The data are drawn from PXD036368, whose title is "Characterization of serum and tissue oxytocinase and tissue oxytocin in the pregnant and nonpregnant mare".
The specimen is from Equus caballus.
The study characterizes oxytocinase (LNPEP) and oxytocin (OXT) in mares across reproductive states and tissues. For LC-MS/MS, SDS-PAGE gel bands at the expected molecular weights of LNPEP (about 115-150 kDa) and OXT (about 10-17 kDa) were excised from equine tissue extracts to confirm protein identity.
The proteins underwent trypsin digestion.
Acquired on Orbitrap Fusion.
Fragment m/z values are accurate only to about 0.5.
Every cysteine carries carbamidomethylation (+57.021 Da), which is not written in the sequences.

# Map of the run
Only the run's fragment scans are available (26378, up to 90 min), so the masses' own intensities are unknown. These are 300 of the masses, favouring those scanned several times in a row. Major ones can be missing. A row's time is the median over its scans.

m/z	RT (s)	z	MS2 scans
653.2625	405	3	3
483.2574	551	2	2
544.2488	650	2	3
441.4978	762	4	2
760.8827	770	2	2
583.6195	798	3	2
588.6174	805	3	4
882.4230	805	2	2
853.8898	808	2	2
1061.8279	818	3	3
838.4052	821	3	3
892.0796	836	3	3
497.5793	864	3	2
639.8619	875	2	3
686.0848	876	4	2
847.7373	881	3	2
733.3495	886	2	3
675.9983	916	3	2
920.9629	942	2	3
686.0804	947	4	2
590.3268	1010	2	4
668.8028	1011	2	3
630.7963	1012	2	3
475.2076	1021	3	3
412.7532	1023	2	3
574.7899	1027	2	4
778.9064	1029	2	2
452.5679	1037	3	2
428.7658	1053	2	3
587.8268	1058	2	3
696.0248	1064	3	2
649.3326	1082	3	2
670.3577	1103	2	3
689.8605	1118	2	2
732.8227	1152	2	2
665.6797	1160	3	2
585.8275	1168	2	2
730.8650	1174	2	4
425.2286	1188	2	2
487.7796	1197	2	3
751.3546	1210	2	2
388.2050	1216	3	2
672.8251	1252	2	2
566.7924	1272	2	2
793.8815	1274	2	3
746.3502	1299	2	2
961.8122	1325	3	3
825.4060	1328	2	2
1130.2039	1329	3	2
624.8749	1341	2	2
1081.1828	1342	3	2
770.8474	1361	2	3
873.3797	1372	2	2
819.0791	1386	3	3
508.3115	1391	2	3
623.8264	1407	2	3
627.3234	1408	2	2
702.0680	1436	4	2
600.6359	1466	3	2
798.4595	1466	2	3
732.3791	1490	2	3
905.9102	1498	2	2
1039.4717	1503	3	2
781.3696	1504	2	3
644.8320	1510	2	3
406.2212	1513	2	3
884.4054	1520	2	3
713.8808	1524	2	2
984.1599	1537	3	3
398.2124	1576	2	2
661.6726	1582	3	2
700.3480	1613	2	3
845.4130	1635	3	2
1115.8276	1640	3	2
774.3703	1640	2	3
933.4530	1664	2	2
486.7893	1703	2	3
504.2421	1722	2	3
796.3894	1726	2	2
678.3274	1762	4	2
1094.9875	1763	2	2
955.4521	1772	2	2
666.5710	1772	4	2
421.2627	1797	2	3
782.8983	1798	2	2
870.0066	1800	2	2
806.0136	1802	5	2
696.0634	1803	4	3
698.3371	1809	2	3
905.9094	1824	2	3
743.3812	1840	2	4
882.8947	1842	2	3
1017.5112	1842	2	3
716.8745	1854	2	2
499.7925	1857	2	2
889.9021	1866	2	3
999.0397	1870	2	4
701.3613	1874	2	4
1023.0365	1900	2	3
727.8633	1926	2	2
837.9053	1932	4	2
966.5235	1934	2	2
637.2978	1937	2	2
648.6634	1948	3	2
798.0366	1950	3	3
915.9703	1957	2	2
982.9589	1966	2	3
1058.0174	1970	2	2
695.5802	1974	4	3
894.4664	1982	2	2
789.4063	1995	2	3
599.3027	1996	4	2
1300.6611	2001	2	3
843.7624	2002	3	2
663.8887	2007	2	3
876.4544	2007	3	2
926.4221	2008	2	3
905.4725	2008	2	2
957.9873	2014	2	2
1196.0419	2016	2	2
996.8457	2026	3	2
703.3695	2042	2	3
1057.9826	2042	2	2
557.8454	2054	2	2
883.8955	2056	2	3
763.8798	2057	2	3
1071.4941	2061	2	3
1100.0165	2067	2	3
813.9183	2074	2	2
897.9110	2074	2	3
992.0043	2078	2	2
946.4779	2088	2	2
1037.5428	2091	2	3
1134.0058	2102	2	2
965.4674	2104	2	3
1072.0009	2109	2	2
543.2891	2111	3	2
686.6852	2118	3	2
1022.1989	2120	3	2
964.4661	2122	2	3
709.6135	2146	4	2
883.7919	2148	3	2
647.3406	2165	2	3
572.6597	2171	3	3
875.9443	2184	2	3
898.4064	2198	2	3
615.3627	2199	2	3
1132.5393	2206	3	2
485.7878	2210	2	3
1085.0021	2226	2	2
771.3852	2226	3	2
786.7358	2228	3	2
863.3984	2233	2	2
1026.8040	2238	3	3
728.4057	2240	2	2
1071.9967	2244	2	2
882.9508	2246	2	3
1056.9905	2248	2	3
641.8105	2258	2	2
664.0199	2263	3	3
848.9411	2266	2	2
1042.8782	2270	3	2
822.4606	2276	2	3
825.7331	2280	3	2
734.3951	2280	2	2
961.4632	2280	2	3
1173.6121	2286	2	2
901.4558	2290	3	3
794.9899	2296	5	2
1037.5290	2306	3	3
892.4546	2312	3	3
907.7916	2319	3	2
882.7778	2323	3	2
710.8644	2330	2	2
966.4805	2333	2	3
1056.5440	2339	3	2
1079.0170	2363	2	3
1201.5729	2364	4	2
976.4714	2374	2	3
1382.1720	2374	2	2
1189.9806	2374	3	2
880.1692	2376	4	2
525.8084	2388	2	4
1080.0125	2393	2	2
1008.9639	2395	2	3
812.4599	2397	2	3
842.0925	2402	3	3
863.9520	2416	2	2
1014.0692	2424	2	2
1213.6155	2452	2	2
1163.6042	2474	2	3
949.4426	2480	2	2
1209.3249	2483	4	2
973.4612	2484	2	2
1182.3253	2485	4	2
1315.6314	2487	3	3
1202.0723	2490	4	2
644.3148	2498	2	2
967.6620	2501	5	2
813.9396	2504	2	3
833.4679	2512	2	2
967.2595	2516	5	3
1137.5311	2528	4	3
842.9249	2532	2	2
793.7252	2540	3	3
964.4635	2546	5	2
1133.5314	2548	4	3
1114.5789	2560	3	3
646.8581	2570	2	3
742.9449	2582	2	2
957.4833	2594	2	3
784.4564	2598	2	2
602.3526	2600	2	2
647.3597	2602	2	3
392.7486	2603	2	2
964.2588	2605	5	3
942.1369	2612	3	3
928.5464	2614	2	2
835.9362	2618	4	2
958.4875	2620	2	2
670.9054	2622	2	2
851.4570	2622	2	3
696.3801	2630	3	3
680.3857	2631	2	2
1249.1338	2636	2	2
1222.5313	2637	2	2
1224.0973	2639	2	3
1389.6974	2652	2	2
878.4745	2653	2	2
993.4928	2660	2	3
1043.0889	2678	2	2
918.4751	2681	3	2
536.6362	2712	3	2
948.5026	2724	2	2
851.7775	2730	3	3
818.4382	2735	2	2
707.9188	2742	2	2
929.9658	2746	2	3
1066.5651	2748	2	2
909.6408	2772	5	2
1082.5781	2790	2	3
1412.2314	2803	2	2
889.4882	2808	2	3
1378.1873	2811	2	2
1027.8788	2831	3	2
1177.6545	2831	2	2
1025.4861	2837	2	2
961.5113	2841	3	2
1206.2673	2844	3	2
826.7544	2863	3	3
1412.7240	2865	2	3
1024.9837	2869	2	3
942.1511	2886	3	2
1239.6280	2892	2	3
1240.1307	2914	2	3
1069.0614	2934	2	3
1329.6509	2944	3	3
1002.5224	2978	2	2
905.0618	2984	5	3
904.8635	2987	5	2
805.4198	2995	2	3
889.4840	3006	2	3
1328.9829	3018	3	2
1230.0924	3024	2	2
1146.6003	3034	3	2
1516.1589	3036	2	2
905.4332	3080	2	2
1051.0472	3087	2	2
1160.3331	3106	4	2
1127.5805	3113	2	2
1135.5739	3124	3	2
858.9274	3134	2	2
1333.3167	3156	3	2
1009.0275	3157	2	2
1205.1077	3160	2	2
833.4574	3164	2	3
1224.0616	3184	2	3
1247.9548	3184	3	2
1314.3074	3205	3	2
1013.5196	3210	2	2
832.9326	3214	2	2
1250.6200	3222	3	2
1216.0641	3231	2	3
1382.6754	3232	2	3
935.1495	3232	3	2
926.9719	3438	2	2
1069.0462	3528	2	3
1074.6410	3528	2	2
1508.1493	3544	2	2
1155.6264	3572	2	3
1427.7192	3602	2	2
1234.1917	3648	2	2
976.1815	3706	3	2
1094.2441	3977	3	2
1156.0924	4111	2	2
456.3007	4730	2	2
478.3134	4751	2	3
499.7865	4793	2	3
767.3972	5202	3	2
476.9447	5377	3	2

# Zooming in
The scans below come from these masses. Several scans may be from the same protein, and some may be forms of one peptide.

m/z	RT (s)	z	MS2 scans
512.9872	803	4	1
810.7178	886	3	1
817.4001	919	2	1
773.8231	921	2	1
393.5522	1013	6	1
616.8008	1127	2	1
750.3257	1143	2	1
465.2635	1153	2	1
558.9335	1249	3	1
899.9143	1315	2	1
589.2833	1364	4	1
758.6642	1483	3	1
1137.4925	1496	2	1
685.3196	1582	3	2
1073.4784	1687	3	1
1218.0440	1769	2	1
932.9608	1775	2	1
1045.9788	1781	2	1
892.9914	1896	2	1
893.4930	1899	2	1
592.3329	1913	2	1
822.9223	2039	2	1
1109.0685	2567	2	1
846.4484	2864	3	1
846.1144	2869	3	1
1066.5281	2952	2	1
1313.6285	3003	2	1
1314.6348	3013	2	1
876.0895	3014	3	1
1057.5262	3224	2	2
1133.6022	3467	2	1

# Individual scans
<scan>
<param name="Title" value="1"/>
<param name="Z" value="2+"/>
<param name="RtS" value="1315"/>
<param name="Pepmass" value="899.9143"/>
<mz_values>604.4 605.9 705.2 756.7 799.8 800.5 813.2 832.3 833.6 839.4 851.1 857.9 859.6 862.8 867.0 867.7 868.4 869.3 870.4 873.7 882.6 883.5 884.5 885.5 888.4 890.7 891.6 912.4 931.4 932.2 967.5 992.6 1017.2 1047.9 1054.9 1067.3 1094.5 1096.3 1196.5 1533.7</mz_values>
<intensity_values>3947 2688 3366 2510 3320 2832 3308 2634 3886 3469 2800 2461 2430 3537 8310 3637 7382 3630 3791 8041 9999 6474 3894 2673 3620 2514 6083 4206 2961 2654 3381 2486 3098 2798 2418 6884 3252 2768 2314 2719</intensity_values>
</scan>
Plausible peptides:
* SLNYCGHVYTPISCK | fairly high, 90%
Source protein: Ubiquitin carboxyl-terminal hydrolase 7 (USP7, A0A3Q2L9U6)
Fragment matches: 868.4 = y7, 604.4 = y5, 869.3 = y7 M+1, 967.5 = y8, 705.2 = y6, 799.8 = y13++, 1094.5 = b9, 931.4 = b8, 832.3 = b7, 890.7 = parent-H2O++

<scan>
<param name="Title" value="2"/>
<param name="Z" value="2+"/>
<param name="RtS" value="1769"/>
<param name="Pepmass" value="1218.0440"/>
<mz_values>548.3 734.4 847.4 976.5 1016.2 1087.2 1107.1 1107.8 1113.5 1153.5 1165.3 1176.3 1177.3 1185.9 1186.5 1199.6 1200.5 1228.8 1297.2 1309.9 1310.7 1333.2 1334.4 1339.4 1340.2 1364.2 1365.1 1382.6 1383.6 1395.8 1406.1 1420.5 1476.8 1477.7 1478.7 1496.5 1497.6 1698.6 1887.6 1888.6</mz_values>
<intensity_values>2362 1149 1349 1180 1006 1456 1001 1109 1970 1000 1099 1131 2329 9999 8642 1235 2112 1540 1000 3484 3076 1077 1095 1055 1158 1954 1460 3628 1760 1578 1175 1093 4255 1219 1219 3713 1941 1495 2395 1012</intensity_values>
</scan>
Plausible peptides:
* IYAM(ox)EISDNPGDHELGEPEFR | fairly high, 90%
Source protein: Adipocyte enhancer-binding protein 1 (AEBP1, F7C2Y5)
Fragment matches: 1496.5 = y13, 1382.6 = y12, 1887.6 = b17, 548.3 = y4, 1113.5 = y9, 1497.6 = y13 M+1, 1383.6 = y12 M+1, 1698.6 = y15, 847.4 = y7, 976.5 = y8, 734.4 = y6, 1888.6 = b17 M+1

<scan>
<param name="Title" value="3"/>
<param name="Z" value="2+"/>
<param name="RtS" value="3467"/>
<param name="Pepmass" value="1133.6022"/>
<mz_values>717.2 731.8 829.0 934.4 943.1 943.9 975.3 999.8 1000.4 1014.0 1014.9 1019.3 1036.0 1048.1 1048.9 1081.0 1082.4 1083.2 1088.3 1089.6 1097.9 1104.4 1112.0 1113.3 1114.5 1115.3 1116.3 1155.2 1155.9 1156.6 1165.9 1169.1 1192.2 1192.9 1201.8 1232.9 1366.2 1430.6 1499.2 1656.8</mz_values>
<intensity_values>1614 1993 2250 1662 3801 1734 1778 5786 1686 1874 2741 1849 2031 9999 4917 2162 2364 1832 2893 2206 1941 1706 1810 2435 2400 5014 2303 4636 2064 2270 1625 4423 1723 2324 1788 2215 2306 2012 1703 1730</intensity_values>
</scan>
Plausible peptides:
* AVPLPEEVTQILEENSDLIR as its M+1 isotope | fairly high, 85%
Source protein: Elongation factor-like GTPase 1 (EFL1, F6WUF9)
Fragment matches: 1048.1 = y18++, 999.8 = y17++, 943.1 = y16++, 1088.3 = y9, 1430.6 = y12, 1097.9 = y19++, 1201.8 = y10, 975.3 = y8, 717.2 = y6

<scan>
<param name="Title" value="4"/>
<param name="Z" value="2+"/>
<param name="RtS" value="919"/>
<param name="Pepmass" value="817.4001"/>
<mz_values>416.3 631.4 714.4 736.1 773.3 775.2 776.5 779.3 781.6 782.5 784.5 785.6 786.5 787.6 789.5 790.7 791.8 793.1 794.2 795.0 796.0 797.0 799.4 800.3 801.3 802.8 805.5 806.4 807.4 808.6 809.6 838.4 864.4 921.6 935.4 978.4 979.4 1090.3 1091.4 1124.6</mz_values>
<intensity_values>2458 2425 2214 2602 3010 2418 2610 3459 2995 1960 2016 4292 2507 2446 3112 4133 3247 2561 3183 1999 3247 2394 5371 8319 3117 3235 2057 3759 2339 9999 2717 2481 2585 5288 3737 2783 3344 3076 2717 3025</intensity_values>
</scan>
Plausible peptides: not identified

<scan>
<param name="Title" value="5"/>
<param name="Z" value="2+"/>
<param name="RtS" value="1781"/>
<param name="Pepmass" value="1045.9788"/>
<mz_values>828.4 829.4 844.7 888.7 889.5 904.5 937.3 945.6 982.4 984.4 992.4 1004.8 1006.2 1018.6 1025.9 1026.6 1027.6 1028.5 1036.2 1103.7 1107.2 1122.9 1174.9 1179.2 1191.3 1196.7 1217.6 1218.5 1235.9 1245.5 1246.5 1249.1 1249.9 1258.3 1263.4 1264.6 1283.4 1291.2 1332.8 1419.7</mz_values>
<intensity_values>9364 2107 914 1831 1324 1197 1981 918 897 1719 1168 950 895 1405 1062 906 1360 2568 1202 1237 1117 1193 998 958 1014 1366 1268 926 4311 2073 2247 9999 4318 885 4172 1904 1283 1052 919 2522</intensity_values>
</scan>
Plausible peptides:
* AENNSGVGASGYGVPGPTWDR | fairly high, 90%
Source protein: ATP-dependent RNA helicase A (DHX9, F6UTW6)
Fragment matches: 828.4 = y7, 1263.4 = b14, 1419.7 = y14, 1246.5 = b14-NH3, 829.4 = y7 M+1, 1245.5 = b14-H2O, 1264.6 = b14 M+1, 984.4 = y9

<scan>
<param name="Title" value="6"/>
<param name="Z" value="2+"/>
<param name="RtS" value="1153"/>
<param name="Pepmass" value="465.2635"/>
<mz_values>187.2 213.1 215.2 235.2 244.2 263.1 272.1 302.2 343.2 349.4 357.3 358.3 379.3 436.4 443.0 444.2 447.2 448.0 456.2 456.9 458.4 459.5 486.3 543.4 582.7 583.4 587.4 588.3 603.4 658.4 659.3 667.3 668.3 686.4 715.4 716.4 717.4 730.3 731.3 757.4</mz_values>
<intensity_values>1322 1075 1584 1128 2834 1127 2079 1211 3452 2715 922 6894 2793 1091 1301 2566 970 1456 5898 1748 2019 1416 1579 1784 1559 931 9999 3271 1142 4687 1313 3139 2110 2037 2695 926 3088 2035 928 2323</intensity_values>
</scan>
Plausible peptides:
* TLQPFAPR | fairly high, 90%
Source protein: Major vault protein (MVP, F6Q698)
Fragment matches: 587.4 = y5, 358.3 = y6++, 456.2 = parent-H2O++, 658.4 = b6, 343.2 = y3 or b3, 588.3 = y5 M+1, 715.4 = y6, 272.1 = y2, 215.2 = b2, 187.2 = a2, 659.3 = b6 M+1, 716.4 = y6 M+1

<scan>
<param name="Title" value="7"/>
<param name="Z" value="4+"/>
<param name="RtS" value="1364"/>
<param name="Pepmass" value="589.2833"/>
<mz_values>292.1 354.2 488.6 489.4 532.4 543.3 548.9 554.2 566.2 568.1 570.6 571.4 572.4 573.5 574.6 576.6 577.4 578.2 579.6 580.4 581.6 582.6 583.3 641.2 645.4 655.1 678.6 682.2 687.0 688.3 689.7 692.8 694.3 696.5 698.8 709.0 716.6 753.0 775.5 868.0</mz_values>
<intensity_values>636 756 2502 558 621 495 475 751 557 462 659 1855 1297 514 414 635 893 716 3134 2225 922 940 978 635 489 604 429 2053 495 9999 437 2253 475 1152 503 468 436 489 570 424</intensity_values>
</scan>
Plausible peptides: no confident match

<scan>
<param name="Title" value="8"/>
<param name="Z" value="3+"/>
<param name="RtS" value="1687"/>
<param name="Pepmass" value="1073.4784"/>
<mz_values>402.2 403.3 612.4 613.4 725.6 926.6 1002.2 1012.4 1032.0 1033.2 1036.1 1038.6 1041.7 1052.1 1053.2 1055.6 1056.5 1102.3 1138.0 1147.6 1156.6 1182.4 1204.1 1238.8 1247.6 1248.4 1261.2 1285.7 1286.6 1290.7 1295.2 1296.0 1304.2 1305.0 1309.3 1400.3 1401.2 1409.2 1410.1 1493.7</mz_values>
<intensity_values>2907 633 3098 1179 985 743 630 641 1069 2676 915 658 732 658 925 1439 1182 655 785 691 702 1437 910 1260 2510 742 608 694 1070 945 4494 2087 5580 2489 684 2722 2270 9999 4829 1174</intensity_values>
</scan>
Plausible peptides:
* AEVTEEVEDGKEEDDEEETENSLPIPASK | fairly high, 90%
Source protein: non-specific serine/threonine protein kinase (SLK, A0A3Q2HIU3)
Fragment matches: 1409.2 = b25++, 1304.2 = b23++, 1295.2 = b23-H2O++, 612.4 = y6, 402.2 = y4, 1400.3 = b25-H2O++, 1247.6 = b22++, 1055.6 = y10, 1056.5 = y10 M+1, 613.4 = y6 M+1, 1032.0 = b18++, 725.6 = y7, 1204.1 = b21++, 1138.0 = b20-H2O++, 926.6 = y9, 1156.6 = y11, 1285.7 = y12, 1038.6 = y10-NH3, 403.3 = y4 M+1

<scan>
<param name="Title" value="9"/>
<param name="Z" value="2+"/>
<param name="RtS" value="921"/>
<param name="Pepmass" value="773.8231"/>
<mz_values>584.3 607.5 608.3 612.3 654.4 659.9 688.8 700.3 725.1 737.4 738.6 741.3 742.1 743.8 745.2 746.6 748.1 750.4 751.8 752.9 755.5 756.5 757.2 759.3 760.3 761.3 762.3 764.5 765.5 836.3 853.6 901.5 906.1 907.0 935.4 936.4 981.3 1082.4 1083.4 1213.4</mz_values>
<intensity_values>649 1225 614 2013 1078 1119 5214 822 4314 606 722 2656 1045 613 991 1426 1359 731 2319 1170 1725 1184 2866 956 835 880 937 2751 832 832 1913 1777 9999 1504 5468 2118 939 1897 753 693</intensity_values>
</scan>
Plausible peptides:
* AVYMM(ox)PTEGDDSSK | fairly high, 95%
Source protein: Ubiquitin carboxyl-terminal hydrolase 7 (USP7, A0A3Q2L9U6)
Fragment matches: 935.4 = y9, 688.8 = y12++, 936.4 = y9 M+1, 612.3 = b5, 1082.4 = y10, 607.5 = y11++, 738.6 = y13++, 1213.4 = y11, 584.3 = a5, 737.4 = y7

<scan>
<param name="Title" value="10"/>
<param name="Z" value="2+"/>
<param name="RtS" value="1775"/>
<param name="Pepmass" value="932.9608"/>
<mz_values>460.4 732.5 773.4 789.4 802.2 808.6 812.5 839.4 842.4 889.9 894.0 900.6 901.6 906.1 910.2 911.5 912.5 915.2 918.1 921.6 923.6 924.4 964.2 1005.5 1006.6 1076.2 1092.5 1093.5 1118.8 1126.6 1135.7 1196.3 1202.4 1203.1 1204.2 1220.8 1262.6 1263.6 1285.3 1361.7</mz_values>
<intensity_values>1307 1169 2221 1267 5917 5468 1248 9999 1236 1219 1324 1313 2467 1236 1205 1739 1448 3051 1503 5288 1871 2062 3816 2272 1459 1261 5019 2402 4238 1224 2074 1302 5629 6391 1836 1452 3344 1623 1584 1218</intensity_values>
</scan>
Plausible peptides:
* SSAEEVGLSSETEVALTR | fairly high, 90%
Source protein: Microtubule-associated protein (MAP4, A0A3Q2LJQ0)
Fragment matches: 1092.5 = y10, 1262.6 = y12, 1093.5 = y10 M+1, 1005.5 = y9, 773.4 = b8, 1263.6 = y12 M+1, 1006.6 = y9 M+1, 460.4 = y4, 789.4 = y7, 842.4 = b9-H2O, 889.9 = y17++, 1361.7 = y13

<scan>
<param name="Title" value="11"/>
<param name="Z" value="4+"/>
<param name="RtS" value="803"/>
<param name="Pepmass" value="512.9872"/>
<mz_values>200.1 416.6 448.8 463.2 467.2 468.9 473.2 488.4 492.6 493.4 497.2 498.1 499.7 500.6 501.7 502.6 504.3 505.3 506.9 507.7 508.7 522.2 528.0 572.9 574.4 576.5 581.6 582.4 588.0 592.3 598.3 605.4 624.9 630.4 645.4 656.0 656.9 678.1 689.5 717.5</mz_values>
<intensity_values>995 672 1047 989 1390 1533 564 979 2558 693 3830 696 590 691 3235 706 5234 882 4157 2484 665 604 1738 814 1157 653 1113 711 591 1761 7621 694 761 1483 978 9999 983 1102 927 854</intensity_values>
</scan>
Plausible peptides:
* CPPIGM(ox)ESHHIEDNQIR | high, 99%
Source protein: Adipocyte enhancer-binding protein 1 (AEBP1, F7C2Y5)
Fragment matches: 598.3 = y15+++, 528.0 = y13+++, 630.4 = y16+++, 581.6 = y9++ or b10++, 645.4 = y5, 689.5 = y11++, 624.9 = y10++

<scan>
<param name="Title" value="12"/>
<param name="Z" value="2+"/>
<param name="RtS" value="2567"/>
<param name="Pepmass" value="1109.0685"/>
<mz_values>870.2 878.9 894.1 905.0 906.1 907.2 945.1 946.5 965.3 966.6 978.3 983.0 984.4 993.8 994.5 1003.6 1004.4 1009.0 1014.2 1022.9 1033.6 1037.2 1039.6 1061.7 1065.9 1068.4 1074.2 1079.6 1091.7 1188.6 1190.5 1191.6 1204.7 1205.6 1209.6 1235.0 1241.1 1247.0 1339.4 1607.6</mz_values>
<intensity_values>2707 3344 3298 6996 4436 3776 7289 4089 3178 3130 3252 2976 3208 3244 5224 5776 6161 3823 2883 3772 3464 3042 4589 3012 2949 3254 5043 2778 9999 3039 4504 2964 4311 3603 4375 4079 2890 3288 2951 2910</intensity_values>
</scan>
Plausible peptides: none found

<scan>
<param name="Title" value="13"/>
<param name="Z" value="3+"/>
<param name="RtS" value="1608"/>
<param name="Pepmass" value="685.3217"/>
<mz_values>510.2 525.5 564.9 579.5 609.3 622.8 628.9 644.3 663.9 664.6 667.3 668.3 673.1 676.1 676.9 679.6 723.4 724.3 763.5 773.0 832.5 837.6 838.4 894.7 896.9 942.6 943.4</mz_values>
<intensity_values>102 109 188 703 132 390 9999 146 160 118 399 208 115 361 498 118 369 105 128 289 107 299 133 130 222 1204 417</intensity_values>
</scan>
Plausible peptides:
* GLPLEVSAEDHM(ox)DDGSPIR | fairly high, 90%
Source protein: 5-oxoprolinase, ATP-hydrolysing (OPLAH, A0A9L0RMX3)
Fragment matches: 628.9 = y17+++, 942.6 = y17++, 723.4 = y13++, 837.6 = y15++, 773.0 = y14++

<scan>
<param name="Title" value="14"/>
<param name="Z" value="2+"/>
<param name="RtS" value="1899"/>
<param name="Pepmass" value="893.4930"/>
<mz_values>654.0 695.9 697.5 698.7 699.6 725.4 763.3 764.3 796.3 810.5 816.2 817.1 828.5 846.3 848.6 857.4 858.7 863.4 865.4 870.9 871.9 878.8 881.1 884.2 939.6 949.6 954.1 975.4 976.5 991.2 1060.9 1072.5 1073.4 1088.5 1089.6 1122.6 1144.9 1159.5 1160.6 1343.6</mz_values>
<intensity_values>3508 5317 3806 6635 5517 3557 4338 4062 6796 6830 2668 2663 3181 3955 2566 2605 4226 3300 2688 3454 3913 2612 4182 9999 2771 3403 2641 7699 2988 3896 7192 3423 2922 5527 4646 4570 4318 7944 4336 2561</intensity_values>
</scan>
Plausible peptides:
* LKAEALAIETEAELQR as its M+1 isotope | fairly high, 90%
Source protein: Major vault protein (MVP, F6Q698)
Fragment matches: 884.2 = parent-H2O++, 1159.5 = y10, 975.4 = y8, 810.5 = b8, 1088.5 = y9, 1089.6 = y9 M+1, 1160.6 = y10 M+1, 846.3 = y7, 697.5 = b7, 976.5 = y8 M+1, 939.6 = b9, 1343.6 = y12

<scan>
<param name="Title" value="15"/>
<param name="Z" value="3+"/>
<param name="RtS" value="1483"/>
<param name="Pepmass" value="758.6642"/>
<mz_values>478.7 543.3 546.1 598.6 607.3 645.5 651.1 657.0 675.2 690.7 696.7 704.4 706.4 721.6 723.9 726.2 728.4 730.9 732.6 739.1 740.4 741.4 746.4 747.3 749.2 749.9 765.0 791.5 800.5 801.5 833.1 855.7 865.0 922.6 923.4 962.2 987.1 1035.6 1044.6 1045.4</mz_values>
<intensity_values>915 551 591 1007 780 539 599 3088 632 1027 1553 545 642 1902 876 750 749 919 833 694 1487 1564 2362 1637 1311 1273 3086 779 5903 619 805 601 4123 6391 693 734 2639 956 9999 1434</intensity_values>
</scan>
Plausible peptides:
* GEDEDEASEVQETPDHAIFR | high, 99%
Source protein: Adipocyte enhancer-binding protein 1 (AEBP1, F7C2Y5)
Fragment matches: 1044.6 = y18++, 922.6 = y16++, 800.5 = y14++, 865.0 = y15++, 657.0 = y11++, 765.0 = y13++, 987.1 = y17++, 746.4 = b7, 721.6 = y12++, 741.4 = y6-NH3, 696.7 = y18+++, 740.4 = y6-H2O, 749.9 = b14-H2O++, 1035.6 = y18-H2O++, 478.7 = y8++, 607.3 = y10++, 791.5 = y14-H2O++, 962.2 = b9, 675.2 = b6, 546.1 = b5, 543.3 = y9++

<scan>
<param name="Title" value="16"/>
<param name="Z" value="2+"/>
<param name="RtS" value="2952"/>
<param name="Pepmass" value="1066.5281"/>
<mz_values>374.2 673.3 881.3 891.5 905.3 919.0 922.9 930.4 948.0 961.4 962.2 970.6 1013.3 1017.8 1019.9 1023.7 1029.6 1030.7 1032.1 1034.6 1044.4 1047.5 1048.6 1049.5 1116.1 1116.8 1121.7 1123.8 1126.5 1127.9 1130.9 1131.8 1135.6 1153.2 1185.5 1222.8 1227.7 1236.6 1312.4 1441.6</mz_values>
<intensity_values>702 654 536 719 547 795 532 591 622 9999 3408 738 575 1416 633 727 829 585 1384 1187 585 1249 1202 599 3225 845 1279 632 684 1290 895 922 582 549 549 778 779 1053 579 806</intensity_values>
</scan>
Plausible peptides:
* LAQAM(ox)M(ox)AFSTDLFSLVAQR | fairly high, 90%
Source protein: Serpin family F member 2 (SERPINF2, A0A9L0TER8)
Fragment matches: 1236.6 = y11, 1441.6 = b13-H2O, 374.2 = y3, 673.3 = y6, 1312.4 = b12

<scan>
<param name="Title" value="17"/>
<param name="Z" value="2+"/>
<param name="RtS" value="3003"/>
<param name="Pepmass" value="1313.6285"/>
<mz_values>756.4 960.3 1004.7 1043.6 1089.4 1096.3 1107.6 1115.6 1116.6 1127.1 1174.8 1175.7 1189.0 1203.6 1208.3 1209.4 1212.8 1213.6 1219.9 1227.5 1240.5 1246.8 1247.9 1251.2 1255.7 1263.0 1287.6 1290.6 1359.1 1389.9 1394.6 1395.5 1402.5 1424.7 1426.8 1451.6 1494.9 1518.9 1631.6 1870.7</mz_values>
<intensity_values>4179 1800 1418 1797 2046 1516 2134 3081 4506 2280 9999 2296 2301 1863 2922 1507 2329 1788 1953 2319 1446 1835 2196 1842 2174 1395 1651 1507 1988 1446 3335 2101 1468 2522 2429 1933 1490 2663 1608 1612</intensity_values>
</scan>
Plausible peptides:
* NSSLAEFVQNLSQTM(ox)GFPQDQIR | fairly high, 90%
Source protein: Ubiquitin carboxyl-terminal hydrolase 7 (USP7, A0A3Q2L9U6)
Fragment matches: 756.4 = y6, 1107.6 = y9, 1089.4 = y9-H2O, 1203.6 = b11, 960.3 = y8, 1870.7 = b17, 1290.6 = b12

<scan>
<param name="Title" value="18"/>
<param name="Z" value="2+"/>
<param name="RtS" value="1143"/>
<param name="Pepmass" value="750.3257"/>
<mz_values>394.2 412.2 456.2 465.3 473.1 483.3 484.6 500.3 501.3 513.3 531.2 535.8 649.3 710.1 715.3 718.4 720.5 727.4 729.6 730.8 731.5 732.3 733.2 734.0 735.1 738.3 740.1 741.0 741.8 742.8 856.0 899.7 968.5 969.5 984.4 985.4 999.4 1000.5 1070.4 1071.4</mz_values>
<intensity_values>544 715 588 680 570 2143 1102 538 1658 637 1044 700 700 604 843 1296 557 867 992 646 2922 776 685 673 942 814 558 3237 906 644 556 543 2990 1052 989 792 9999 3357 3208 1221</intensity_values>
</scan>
Plausible peptides:
* SDGGLAPM(ox)DSFSGSR | low, 60%
Source protein: 5-oxoprolinase, ATP-hydrolysing (OPLAH, A0A9L0RMX3), if the peptide is right
Fragment matches: 999.4 = y9, 1000.5 = y9 M+1, 741.0 = parent-H2O++, 1070.4 = y10, 483.3 = b6-H2O, 501.3 = b6, 1071.4 = y10 M+1, 727.4 = b8-H2O, 738.3 = y7-NH3, 412.2 = b5-H2O, 535.8 = y10++, 649.3 = y13++, 473.1 = a6, 500.3 = y9++

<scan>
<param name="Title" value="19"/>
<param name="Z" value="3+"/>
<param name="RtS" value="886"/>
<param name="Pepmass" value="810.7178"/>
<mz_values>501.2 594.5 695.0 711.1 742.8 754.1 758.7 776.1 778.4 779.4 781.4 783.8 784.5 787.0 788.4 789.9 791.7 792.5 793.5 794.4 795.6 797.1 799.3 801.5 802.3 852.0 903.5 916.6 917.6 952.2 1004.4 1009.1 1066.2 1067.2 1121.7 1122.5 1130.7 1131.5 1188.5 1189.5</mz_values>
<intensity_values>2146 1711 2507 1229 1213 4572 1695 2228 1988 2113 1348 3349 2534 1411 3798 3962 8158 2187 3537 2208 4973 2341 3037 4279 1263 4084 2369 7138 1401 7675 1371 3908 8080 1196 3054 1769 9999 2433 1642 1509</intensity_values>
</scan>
Plausible peptides:
* AVENNAEDAQSNDGKEVVEVGQK | fairly high, 90%
Source protein: non-specific serine/threonine protein kinase (SLK, A0A3Q2HIU3)
Fragment matches: 1130.7 = y21++, 1066.2 = y20++, 952.2 = y18++, 916.6 = y17++, 754.1 = y21+++, 852.0 = y16++, 1009.1 = y19++, 695.0 = y13++, 594.5 = y11++, 758.7 = y14++ or y7, 787.0 = y22+++, 711.1 = y20+++ or b7-NH3

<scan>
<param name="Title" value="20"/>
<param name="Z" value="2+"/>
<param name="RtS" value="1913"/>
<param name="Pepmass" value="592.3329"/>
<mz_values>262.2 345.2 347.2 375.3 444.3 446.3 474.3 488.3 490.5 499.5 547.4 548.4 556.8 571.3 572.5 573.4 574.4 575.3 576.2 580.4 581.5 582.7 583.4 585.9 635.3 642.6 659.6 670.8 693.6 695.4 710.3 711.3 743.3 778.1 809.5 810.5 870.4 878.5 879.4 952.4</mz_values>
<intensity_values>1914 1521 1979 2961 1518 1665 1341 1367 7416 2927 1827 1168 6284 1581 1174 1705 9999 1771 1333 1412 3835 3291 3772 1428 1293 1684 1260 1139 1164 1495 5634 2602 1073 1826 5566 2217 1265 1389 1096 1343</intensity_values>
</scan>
Plausible peptides:
* GFGLVEHVLGR | high, 99%
Source protein: vitamin-K-epoxide reductase (warfarin-sensitive) (VKORC1, F6WIB0)
Fragment matches: 490.5 = y9++, 710.3 = y6, 809.5 = y7, 581.5 = y5, 583.4 = parent-H2O++, 375.3 = b4, 711.3 = y6 M+1, 810.5 = y7 M+1, 347.2 = a4, 262.2 = b3, 345.2 = y3, 444.3 = y4, 952.4 = b9, 474.3 = b5

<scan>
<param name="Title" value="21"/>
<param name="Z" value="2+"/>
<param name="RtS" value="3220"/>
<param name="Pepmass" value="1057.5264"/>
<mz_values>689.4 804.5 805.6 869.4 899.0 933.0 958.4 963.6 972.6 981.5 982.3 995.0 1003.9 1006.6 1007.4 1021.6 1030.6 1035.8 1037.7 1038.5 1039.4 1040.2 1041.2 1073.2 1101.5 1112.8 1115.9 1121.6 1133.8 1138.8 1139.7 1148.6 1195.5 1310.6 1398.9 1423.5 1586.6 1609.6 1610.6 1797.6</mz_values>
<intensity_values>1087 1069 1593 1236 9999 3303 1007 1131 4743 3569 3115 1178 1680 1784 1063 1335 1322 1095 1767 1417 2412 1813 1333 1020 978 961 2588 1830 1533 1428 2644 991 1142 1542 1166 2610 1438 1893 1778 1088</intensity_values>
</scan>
Plausible peptides:
* AVFPIYLDDVYESAVDAAR | high, 99%
Source protein: WASH complex subunit 4 (WASHC4, A0A3Q2IAN7)
Fragment matches: 899.0 = y16++, 972.6 = y17++, 981.5 = y9, 1423.5 = y13, 1006.6 = a9, 1310.6 = y12, 1133.8 = b10, 1586.6 = y14, 1195.5 = y11, 963.6 = y17-H2O++ or y9-H2O, 689.4 = y7, 804.5 = b7

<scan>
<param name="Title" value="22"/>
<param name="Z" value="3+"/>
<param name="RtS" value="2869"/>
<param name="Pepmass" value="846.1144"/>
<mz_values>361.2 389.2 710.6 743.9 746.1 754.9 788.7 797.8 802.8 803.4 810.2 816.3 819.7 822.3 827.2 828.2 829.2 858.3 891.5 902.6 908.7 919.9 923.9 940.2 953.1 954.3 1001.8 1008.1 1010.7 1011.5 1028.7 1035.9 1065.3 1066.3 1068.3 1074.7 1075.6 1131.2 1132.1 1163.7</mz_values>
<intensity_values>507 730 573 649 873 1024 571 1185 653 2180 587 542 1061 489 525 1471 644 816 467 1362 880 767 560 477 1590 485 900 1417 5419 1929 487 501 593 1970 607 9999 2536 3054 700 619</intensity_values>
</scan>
Plausible peptides:
* AGFLQDTSLILYEEVKPNLTER | fairly high, 90%
Source protein: Ubiquitin carboxyl-terminal hydrolase 7 (USP7, A0A3Q2L9U6)
Fragment matches: 1074.7 = y18++, 1010.7 = y17++, 1131.2 = y19++, 803.4 = b8-NH3 or y20+++, 953.1 = y16++ or b17++, 902.6 = y15++, 746.1 = y12++, 389.2 = b4, 802.8 = y13++, 361.2 = a4, 1028.7 = b10-H2O

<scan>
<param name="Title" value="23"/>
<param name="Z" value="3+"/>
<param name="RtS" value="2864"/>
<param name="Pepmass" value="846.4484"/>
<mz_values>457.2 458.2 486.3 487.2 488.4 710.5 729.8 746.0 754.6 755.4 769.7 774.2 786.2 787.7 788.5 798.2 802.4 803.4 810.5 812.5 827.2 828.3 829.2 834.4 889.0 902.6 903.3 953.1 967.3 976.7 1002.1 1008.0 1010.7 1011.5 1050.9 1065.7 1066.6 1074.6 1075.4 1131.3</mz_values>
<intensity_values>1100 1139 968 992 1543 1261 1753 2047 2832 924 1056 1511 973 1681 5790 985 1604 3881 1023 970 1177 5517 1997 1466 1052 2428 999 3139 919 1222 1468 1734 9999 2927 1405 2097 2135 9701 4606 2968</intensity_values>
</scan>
Plausible peptides:
* AGFLQDTSLILYEEVKPNLTER as its M+1 isotope | fairly high, 90%
Source protein: Ubiquitin carboxyl-terminal hydrolase 7 (USP7, A0A3Q2L9U6)
Fragment matches: 1010.7 = y17++, 1074.6 = y18++, 803.4 = y20+++ or b8-NH3, 953.1 = y16++ or b17++, 1131.3 = y19++, 754.6 = y19+++, 902.6 = y15++, 1066.6 = b19++, 746.0 = y12++, 802.4 = y13++ or b8-H2O

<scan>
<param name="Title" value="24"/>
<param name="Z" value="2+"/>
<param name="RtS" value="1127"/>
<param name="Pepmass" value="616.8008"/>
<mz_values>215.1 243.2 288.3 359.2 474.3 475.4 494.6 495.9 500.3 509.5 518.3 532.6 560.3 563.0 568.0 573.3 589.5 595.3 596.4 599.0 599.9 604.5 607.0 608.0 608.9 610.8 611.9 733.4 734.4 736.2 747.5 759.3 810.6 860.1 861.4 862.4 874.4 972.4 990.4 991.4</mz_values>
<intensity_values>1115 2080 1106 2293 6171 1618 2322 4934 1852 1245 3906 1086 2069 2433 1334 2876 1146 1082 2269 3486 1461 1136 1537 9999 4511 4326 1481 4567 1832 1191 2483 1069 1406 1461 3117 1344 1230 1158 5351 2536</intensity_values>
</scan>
Plausible peptides:
* LEEQCVDALR | high, 99%
Source protein: 5-oxoprolinase, ATP-hydrolysing (OPLAH, A0A9L0RMX3)
Fragment matches: 608.0 = parent-H2O++, 474.3 = y4, 990.4 = y8, 495.9 = y8++, 733.4 = y6, 861.4 = y7, 573.3 = y5, 991.4 = y8 M+1, 359.2 = y3, 243.2 = b2, 560.3 = y9++, 500.3 = b4, 734.4 = y6 M+1, 475.4 = y4 M+1, 862.4 = y7 M+1, 874.4 = b7, 972.4 = y8-H2O, 215.1 = a2, 288.3 = y2, 759.3 = b6

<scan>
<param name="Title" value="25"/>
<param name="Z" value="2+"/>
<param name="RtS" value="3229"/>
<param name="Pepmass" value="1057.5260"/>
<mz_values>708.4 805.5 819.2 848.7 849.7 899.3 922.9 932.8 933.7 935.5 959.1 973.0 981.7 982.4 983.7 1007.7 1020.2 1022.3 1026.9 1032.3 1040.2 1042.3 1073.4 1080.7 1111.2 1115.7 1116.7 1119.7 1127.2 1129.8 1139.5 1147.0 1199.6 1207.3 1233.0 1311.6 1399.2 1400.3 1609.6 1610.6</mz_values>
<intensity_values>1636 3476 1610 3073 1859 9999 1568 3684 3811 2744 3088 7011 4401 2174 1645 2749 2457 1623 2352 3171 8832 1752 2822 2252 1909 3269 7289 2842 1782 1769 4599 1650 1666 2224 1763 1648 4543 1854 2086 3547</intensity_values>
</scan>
Plausible peptides:
* AVFPIYLDDVYESAVDAAR | low, 60%
Source protein: WASH complex subunit 4 (WASHC4, A0A3Q2IAN7), if the peptide is right
Fragment matches: 899.3 = y16++, 981.7 = y9, 1080.7 = y10, 1022.3 = y18++

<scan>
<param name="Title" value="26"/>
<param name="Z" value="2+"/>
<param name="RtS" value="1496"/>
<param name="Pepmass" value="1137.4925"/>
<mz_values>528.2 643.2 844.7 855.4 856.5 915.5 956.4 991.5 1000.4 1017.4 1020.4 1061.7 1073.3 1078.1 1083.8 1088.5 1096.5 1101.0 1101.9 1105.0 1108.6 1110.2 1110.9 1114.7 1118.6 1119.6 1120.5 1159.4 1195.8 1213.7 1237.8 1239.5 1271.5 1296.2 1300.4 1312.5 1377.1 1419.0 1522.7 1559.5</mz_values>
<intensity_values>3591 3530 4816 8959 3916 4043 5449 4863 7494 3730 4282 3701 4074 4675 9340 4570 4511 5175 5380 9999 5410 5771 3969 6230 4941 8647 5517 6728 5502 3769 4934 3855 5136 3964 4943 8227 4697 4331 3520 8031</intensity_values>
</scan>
Plausible peptides:
* GEDEDEASEVQETPDHAIFR | fairly high, 90%
Source protein: Adipocyte enhancer-binding protein 1 (AEBP1, F7C2Y5)
Fragment matches: 855.4 = y7, 1312.5 = y11, 956.4 = y8, 856.5 = y7 M+1, 1213.7 = y10, 643.2 = y5

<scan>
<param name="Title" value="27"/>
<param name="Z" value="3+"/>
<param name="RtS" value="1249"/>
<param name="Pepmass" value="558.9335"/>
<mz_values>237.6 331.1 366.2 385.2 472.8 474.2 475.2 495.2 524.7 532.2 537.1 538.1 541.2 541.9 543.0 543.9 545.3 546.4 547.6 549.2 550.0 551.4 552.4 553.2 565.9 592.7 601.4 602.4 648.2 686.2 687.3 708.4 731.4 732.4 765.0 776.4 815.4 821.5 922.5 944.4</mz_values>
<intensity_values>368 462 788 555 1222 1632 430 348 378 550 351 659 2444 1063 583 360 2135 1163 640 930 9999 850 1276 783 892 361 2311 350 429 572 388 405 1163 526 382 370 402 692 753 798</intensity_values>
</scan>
Plausible peptides:
* KGEELEEEWAPTEK | fairly high, 90%
Source protein: Adipocyte enhancer-binding protein 1 (AEBP1, F7C2Y5)
Fragment matches: 601.4 = b10++, 545.3 = y5, 474.2 = y4, 472.8 = b8++, 731.4 = y6, 565.9 = b9++, 944.4 = b8, 366.2 = y6++, 686.2 = b6, 732.4 = y6 M+1, 475.2 = y4 M+1, 815.4 = b7, 237.6 = y4++, 495.2 = y8++

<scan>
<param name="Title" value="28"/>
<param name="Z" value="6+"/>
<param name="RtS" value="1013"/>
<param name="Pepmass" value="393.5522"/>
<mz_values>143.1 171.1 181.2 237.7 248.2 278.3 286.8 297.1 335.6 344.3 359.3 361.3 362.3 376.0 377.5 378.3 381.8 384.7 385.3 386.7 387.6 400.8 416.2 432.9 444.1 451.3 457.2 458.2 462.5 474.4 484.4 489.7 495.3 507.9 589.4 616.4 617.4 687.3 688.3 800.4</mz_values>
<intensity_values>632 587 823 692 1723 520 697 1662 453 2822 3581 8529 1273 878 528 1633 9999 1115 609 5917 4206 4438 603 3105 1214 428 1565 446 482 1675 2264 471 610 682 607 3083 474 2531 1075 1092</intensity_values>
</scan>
Plausible peptides: no confident match

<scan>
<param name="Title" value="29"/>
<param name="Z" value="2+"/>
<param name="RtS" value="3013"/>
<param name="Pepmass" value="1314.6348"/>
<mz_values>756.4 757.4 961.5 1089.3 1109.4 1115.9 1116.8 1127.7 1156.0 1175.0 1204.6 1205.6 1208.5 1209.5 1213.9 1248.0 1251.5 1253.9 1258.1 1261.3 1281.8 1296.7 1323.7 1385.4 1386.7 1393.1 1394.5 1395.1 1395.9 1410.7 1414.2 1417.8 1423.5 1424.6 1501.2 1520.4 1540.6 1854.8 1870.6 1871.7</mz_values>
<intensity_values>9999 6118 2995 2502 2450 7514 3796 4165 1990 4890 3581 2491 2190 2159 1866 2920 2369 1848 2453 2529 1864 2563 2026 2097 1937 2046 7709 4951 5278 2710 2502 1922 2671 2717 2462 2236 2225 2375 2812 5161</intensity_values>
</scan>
Plausible peptides:
* NSSLAEFVQNLSQTM(ox)GFPQDQIR as its M+2 isotope | very low, 10%
* AHQLPLPPGCGRDGAPCSSPGGRQR | very low, 5%
* NSSLAEFVQN(deam)LSQTM(ox)GFPQDQIR as its M+1 isotope | very low, 5%
Source protein: Ubiquitin carboxyl-terminal hydrolase 7 (USP7, A0A3Q2L9U6), if the peptide is right
Fragment matches, taking the likeliest candidate: 756.4 = y6, 757.4 = y6 M+1, 1870.6 = b17, 1424.6 = y12 M+1, 1423.5 = y12, 1089.3 = y9-H2O, 1208.5 = y10

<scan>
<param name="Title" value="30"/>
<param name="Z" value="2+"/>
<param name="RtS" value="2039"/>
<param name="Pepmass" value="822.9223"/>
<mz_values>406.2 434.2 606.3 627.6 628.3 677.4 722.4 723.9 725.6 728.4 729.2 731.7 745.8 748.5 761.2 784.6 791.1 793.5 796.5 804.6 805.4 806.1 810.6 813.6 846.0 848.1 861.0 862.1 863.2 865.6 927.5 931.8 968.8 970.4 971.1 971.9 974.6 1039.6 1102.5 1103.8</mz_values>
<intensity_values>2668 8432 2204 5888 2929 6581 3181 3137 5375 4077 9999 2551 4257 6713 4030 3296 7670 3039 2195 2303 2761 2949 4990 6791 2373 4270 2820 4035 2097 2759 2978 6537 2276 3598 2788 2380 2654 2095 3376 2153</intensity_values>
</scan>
Plausible peptides:
* TPSQEQLLAAAM(ox)AAAR | fairly high, 90%
Source protein: Adipocyte enhancer-binding protein 1 (AEBP1, F7C2Y5)
Fragment matches: 748.5 = y8, 677.4 = y7, 1102.5 = y11, 784.6 = b7, 723.9 = y14++, 974.6 = y10, 968.8 = b9, 606.3 = y6, 1039.6 = b10

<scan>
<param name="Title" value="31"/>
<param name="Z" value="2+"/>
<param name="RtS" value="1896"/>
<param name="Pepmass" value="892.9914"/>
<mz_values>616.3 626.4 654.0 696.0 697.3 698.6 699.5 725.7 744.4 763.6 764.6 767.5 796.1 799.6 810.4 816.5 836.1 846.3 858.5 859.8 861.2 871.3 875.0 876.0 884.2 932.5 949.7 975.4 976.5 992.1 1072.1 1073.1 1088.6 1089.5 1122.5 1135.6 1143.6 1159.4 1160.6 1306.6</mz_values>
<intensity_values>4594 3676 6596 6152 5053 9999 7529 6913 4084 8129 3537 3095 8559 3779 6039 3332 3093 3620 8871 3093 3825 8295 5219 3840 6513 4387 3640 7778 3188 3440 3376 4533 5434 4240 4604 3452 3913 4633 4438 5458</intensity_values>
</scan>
Plausible peptides:
* LKAEALAIETEAELQR | fairly high, 90%
Source protein: Major vault protein (MVP, F6Q698)
Fragment matches: 975.4 = y8, 884.2 = parent-H2O++, 810.4 = b8, 1088.6 = y9, 697.3 = b7, 1159.4 = y10, 616.3 = y5, 1089.5 = y9 M+1, 626.4 = b6, 846.3 = y7, 976.5 = y8 M+1

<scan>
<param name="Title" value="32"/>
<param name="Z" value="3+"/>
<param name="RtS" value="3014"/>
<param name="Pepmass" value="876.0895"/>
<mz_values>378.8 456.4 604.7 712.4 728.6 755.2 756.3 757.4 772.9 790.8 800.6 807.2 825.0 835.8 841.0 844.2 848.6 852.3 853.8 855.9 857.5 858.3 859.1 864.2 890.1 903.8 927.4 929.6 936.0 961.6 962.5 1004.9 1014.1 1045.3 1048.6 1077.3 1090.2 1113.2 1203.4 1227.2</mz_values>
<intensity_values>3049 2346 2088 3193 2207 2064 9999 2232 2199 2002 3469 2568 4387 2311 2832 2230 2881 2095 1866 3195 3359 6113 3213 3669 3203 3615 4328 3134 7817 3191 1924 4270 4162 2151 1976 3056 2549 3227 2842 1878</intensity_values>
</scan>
Plausible peptides:
* NSSLAEFVQNLSQTM(ox)GFPQDQIR | fairly high, 90%
Source protein: Ubiquitin carboxyl-terminal hydrolase 7 (USP7, A0A3Q2L9U6)
Fragment matches: 756.3 = y6, 936.0 = b17++, 825.0 = b15-H2O++, 1113.2 = y19++, 890.1 = y15++, 712.4 = y12++, 1077.3 = y18++, 378.8 = y6++, 848.6 = b8, 1203.4 = b11, 757.4 = y6 M+1, 604.7 = y10++, 1048.6 = b19++

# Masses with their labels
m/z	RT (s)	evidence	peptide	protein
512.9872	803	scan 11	CPPIGM(ox)ESHHIEDNQIR	AEBP1
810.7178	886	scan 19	AVENNAEDAQSNDGKEVVEVGQK	SLK
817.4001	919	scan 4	unknown	-
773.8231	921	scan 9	AVYMM(ox)PTEGDDSSK	USP7
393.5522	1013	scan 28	unknown	-
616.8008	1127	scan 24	LEEQCVDALR	OPLAH
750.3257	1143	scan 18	SDGGLAPM(ox)DSFSGSR (uncertain)	OPLAH, if the peptide is right
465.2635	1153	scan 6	TLQPFAPR	MVP
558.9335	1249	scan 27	KGEELEEEWAPTEK	AEBP1
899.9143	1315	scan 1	SLNYCGHVYTPISCK	USP7
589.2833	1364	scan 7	unknown	-
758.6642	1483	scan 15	GEDEDEASEVQETPDHAIFR	AEBP1
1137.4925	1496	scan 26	GEDEDEASEVQETPDHAIFR	AEBP1
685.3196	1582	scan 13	GLPLEVSAEDHM(ox)DDGSPIR	OPLAH
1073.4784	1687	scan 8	AEVTEEVEDGKEEDDEEETENSLPIPASK	SLK
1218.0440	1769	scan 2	IYAM(ox)EISDNPGDHELGEPEFR	AEBP1
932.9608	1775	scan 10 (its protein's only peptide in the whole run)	SSAEEVGLSSETEVALTR	MAP4 (rests on one peptide)
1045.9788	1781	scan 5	AENNSGVGASGYGVPGPTWDR	DHX9
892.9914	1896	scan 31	LKAEALAIETEAELQR	MVP
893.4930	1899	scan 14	LKAEALAIETEAELQR as its M+1 isotope	MVP
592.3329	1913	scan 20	GFGLVEHVLGR	VKORC1
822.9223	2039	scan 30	TPSQEQLLAAAM(ox)AAAR	AEBP1
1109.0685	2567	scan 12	unknown	-
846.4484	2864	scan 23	AGFLQDTSLILYEEVKPNLTER as its M+1 isotope	USP7
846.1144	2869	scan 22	AGFLQDTSLILYEEVKPNLTER	USP7
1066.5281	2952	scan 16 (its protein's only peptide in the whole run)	LAQAM(ox)M(ox)AFSTDLFSLVAQR	SERPINF2 (rests on one peptide)
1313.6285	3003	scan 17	NSSLAEFVQNLSQTM(ox)GFPQDQIR	USP7
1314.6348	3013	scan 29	NSSLAEFVQNLSQTM(ox)GFPQDQIR as its M+2 isotope (only a guess)	USP7, if the peptide is right
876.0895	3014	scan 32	NSSLAEFVQNLSQTM(ox)GFPQDQIR	USP7
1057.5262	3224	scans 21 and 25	AVFPIYLDDVYESAVDAAR	WASHC4
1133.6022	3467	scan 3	AVPLPEEVTQILEENSDLIR as its M+1 isotope	EFL1

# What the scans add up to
- Scans 1, 9, 17, 22, 23 and 32: 4 peptides of Ubiquitin carboxyl-terminal hydrolase 7 (USP7, A0A3Q2L9U6). These scans cover residues 279-292, 637-659, 736-750 and 762-783 of its 1140 residues. Scan 29 may belong here too.
- Scans 2, 11, 15, 26, 27 and 30: 5 peptides of Adipocyte enhancer-binding protein 1 (AEBP1, F7C2Y5). These scans cover residues 375-388, 391-407, 605-625 and 784-819 of its 1146 residues.
- Scans 6, 14 and 31: 2 peptides of Major vault protein (MVP, F6Q698). These scans cover residues 467-474 and 768-783 of its 912 residues.
- Scans 8 and 19: 2 peptides of non-specific serine/threonine protein kinase (SLK, A0A3Q2HIU3). These scans cover residues 309-337 and 562-584 of its 1266 residues.
- Scans 13 and 24: 2 peptides of 5-oxoprolinase, ATP-hydrolysing (OPLAH, A0A9L0RMX3). These scans cover residues 812-821 and 1237-1255 of its 1546 residues. Scan 18 may belong here too.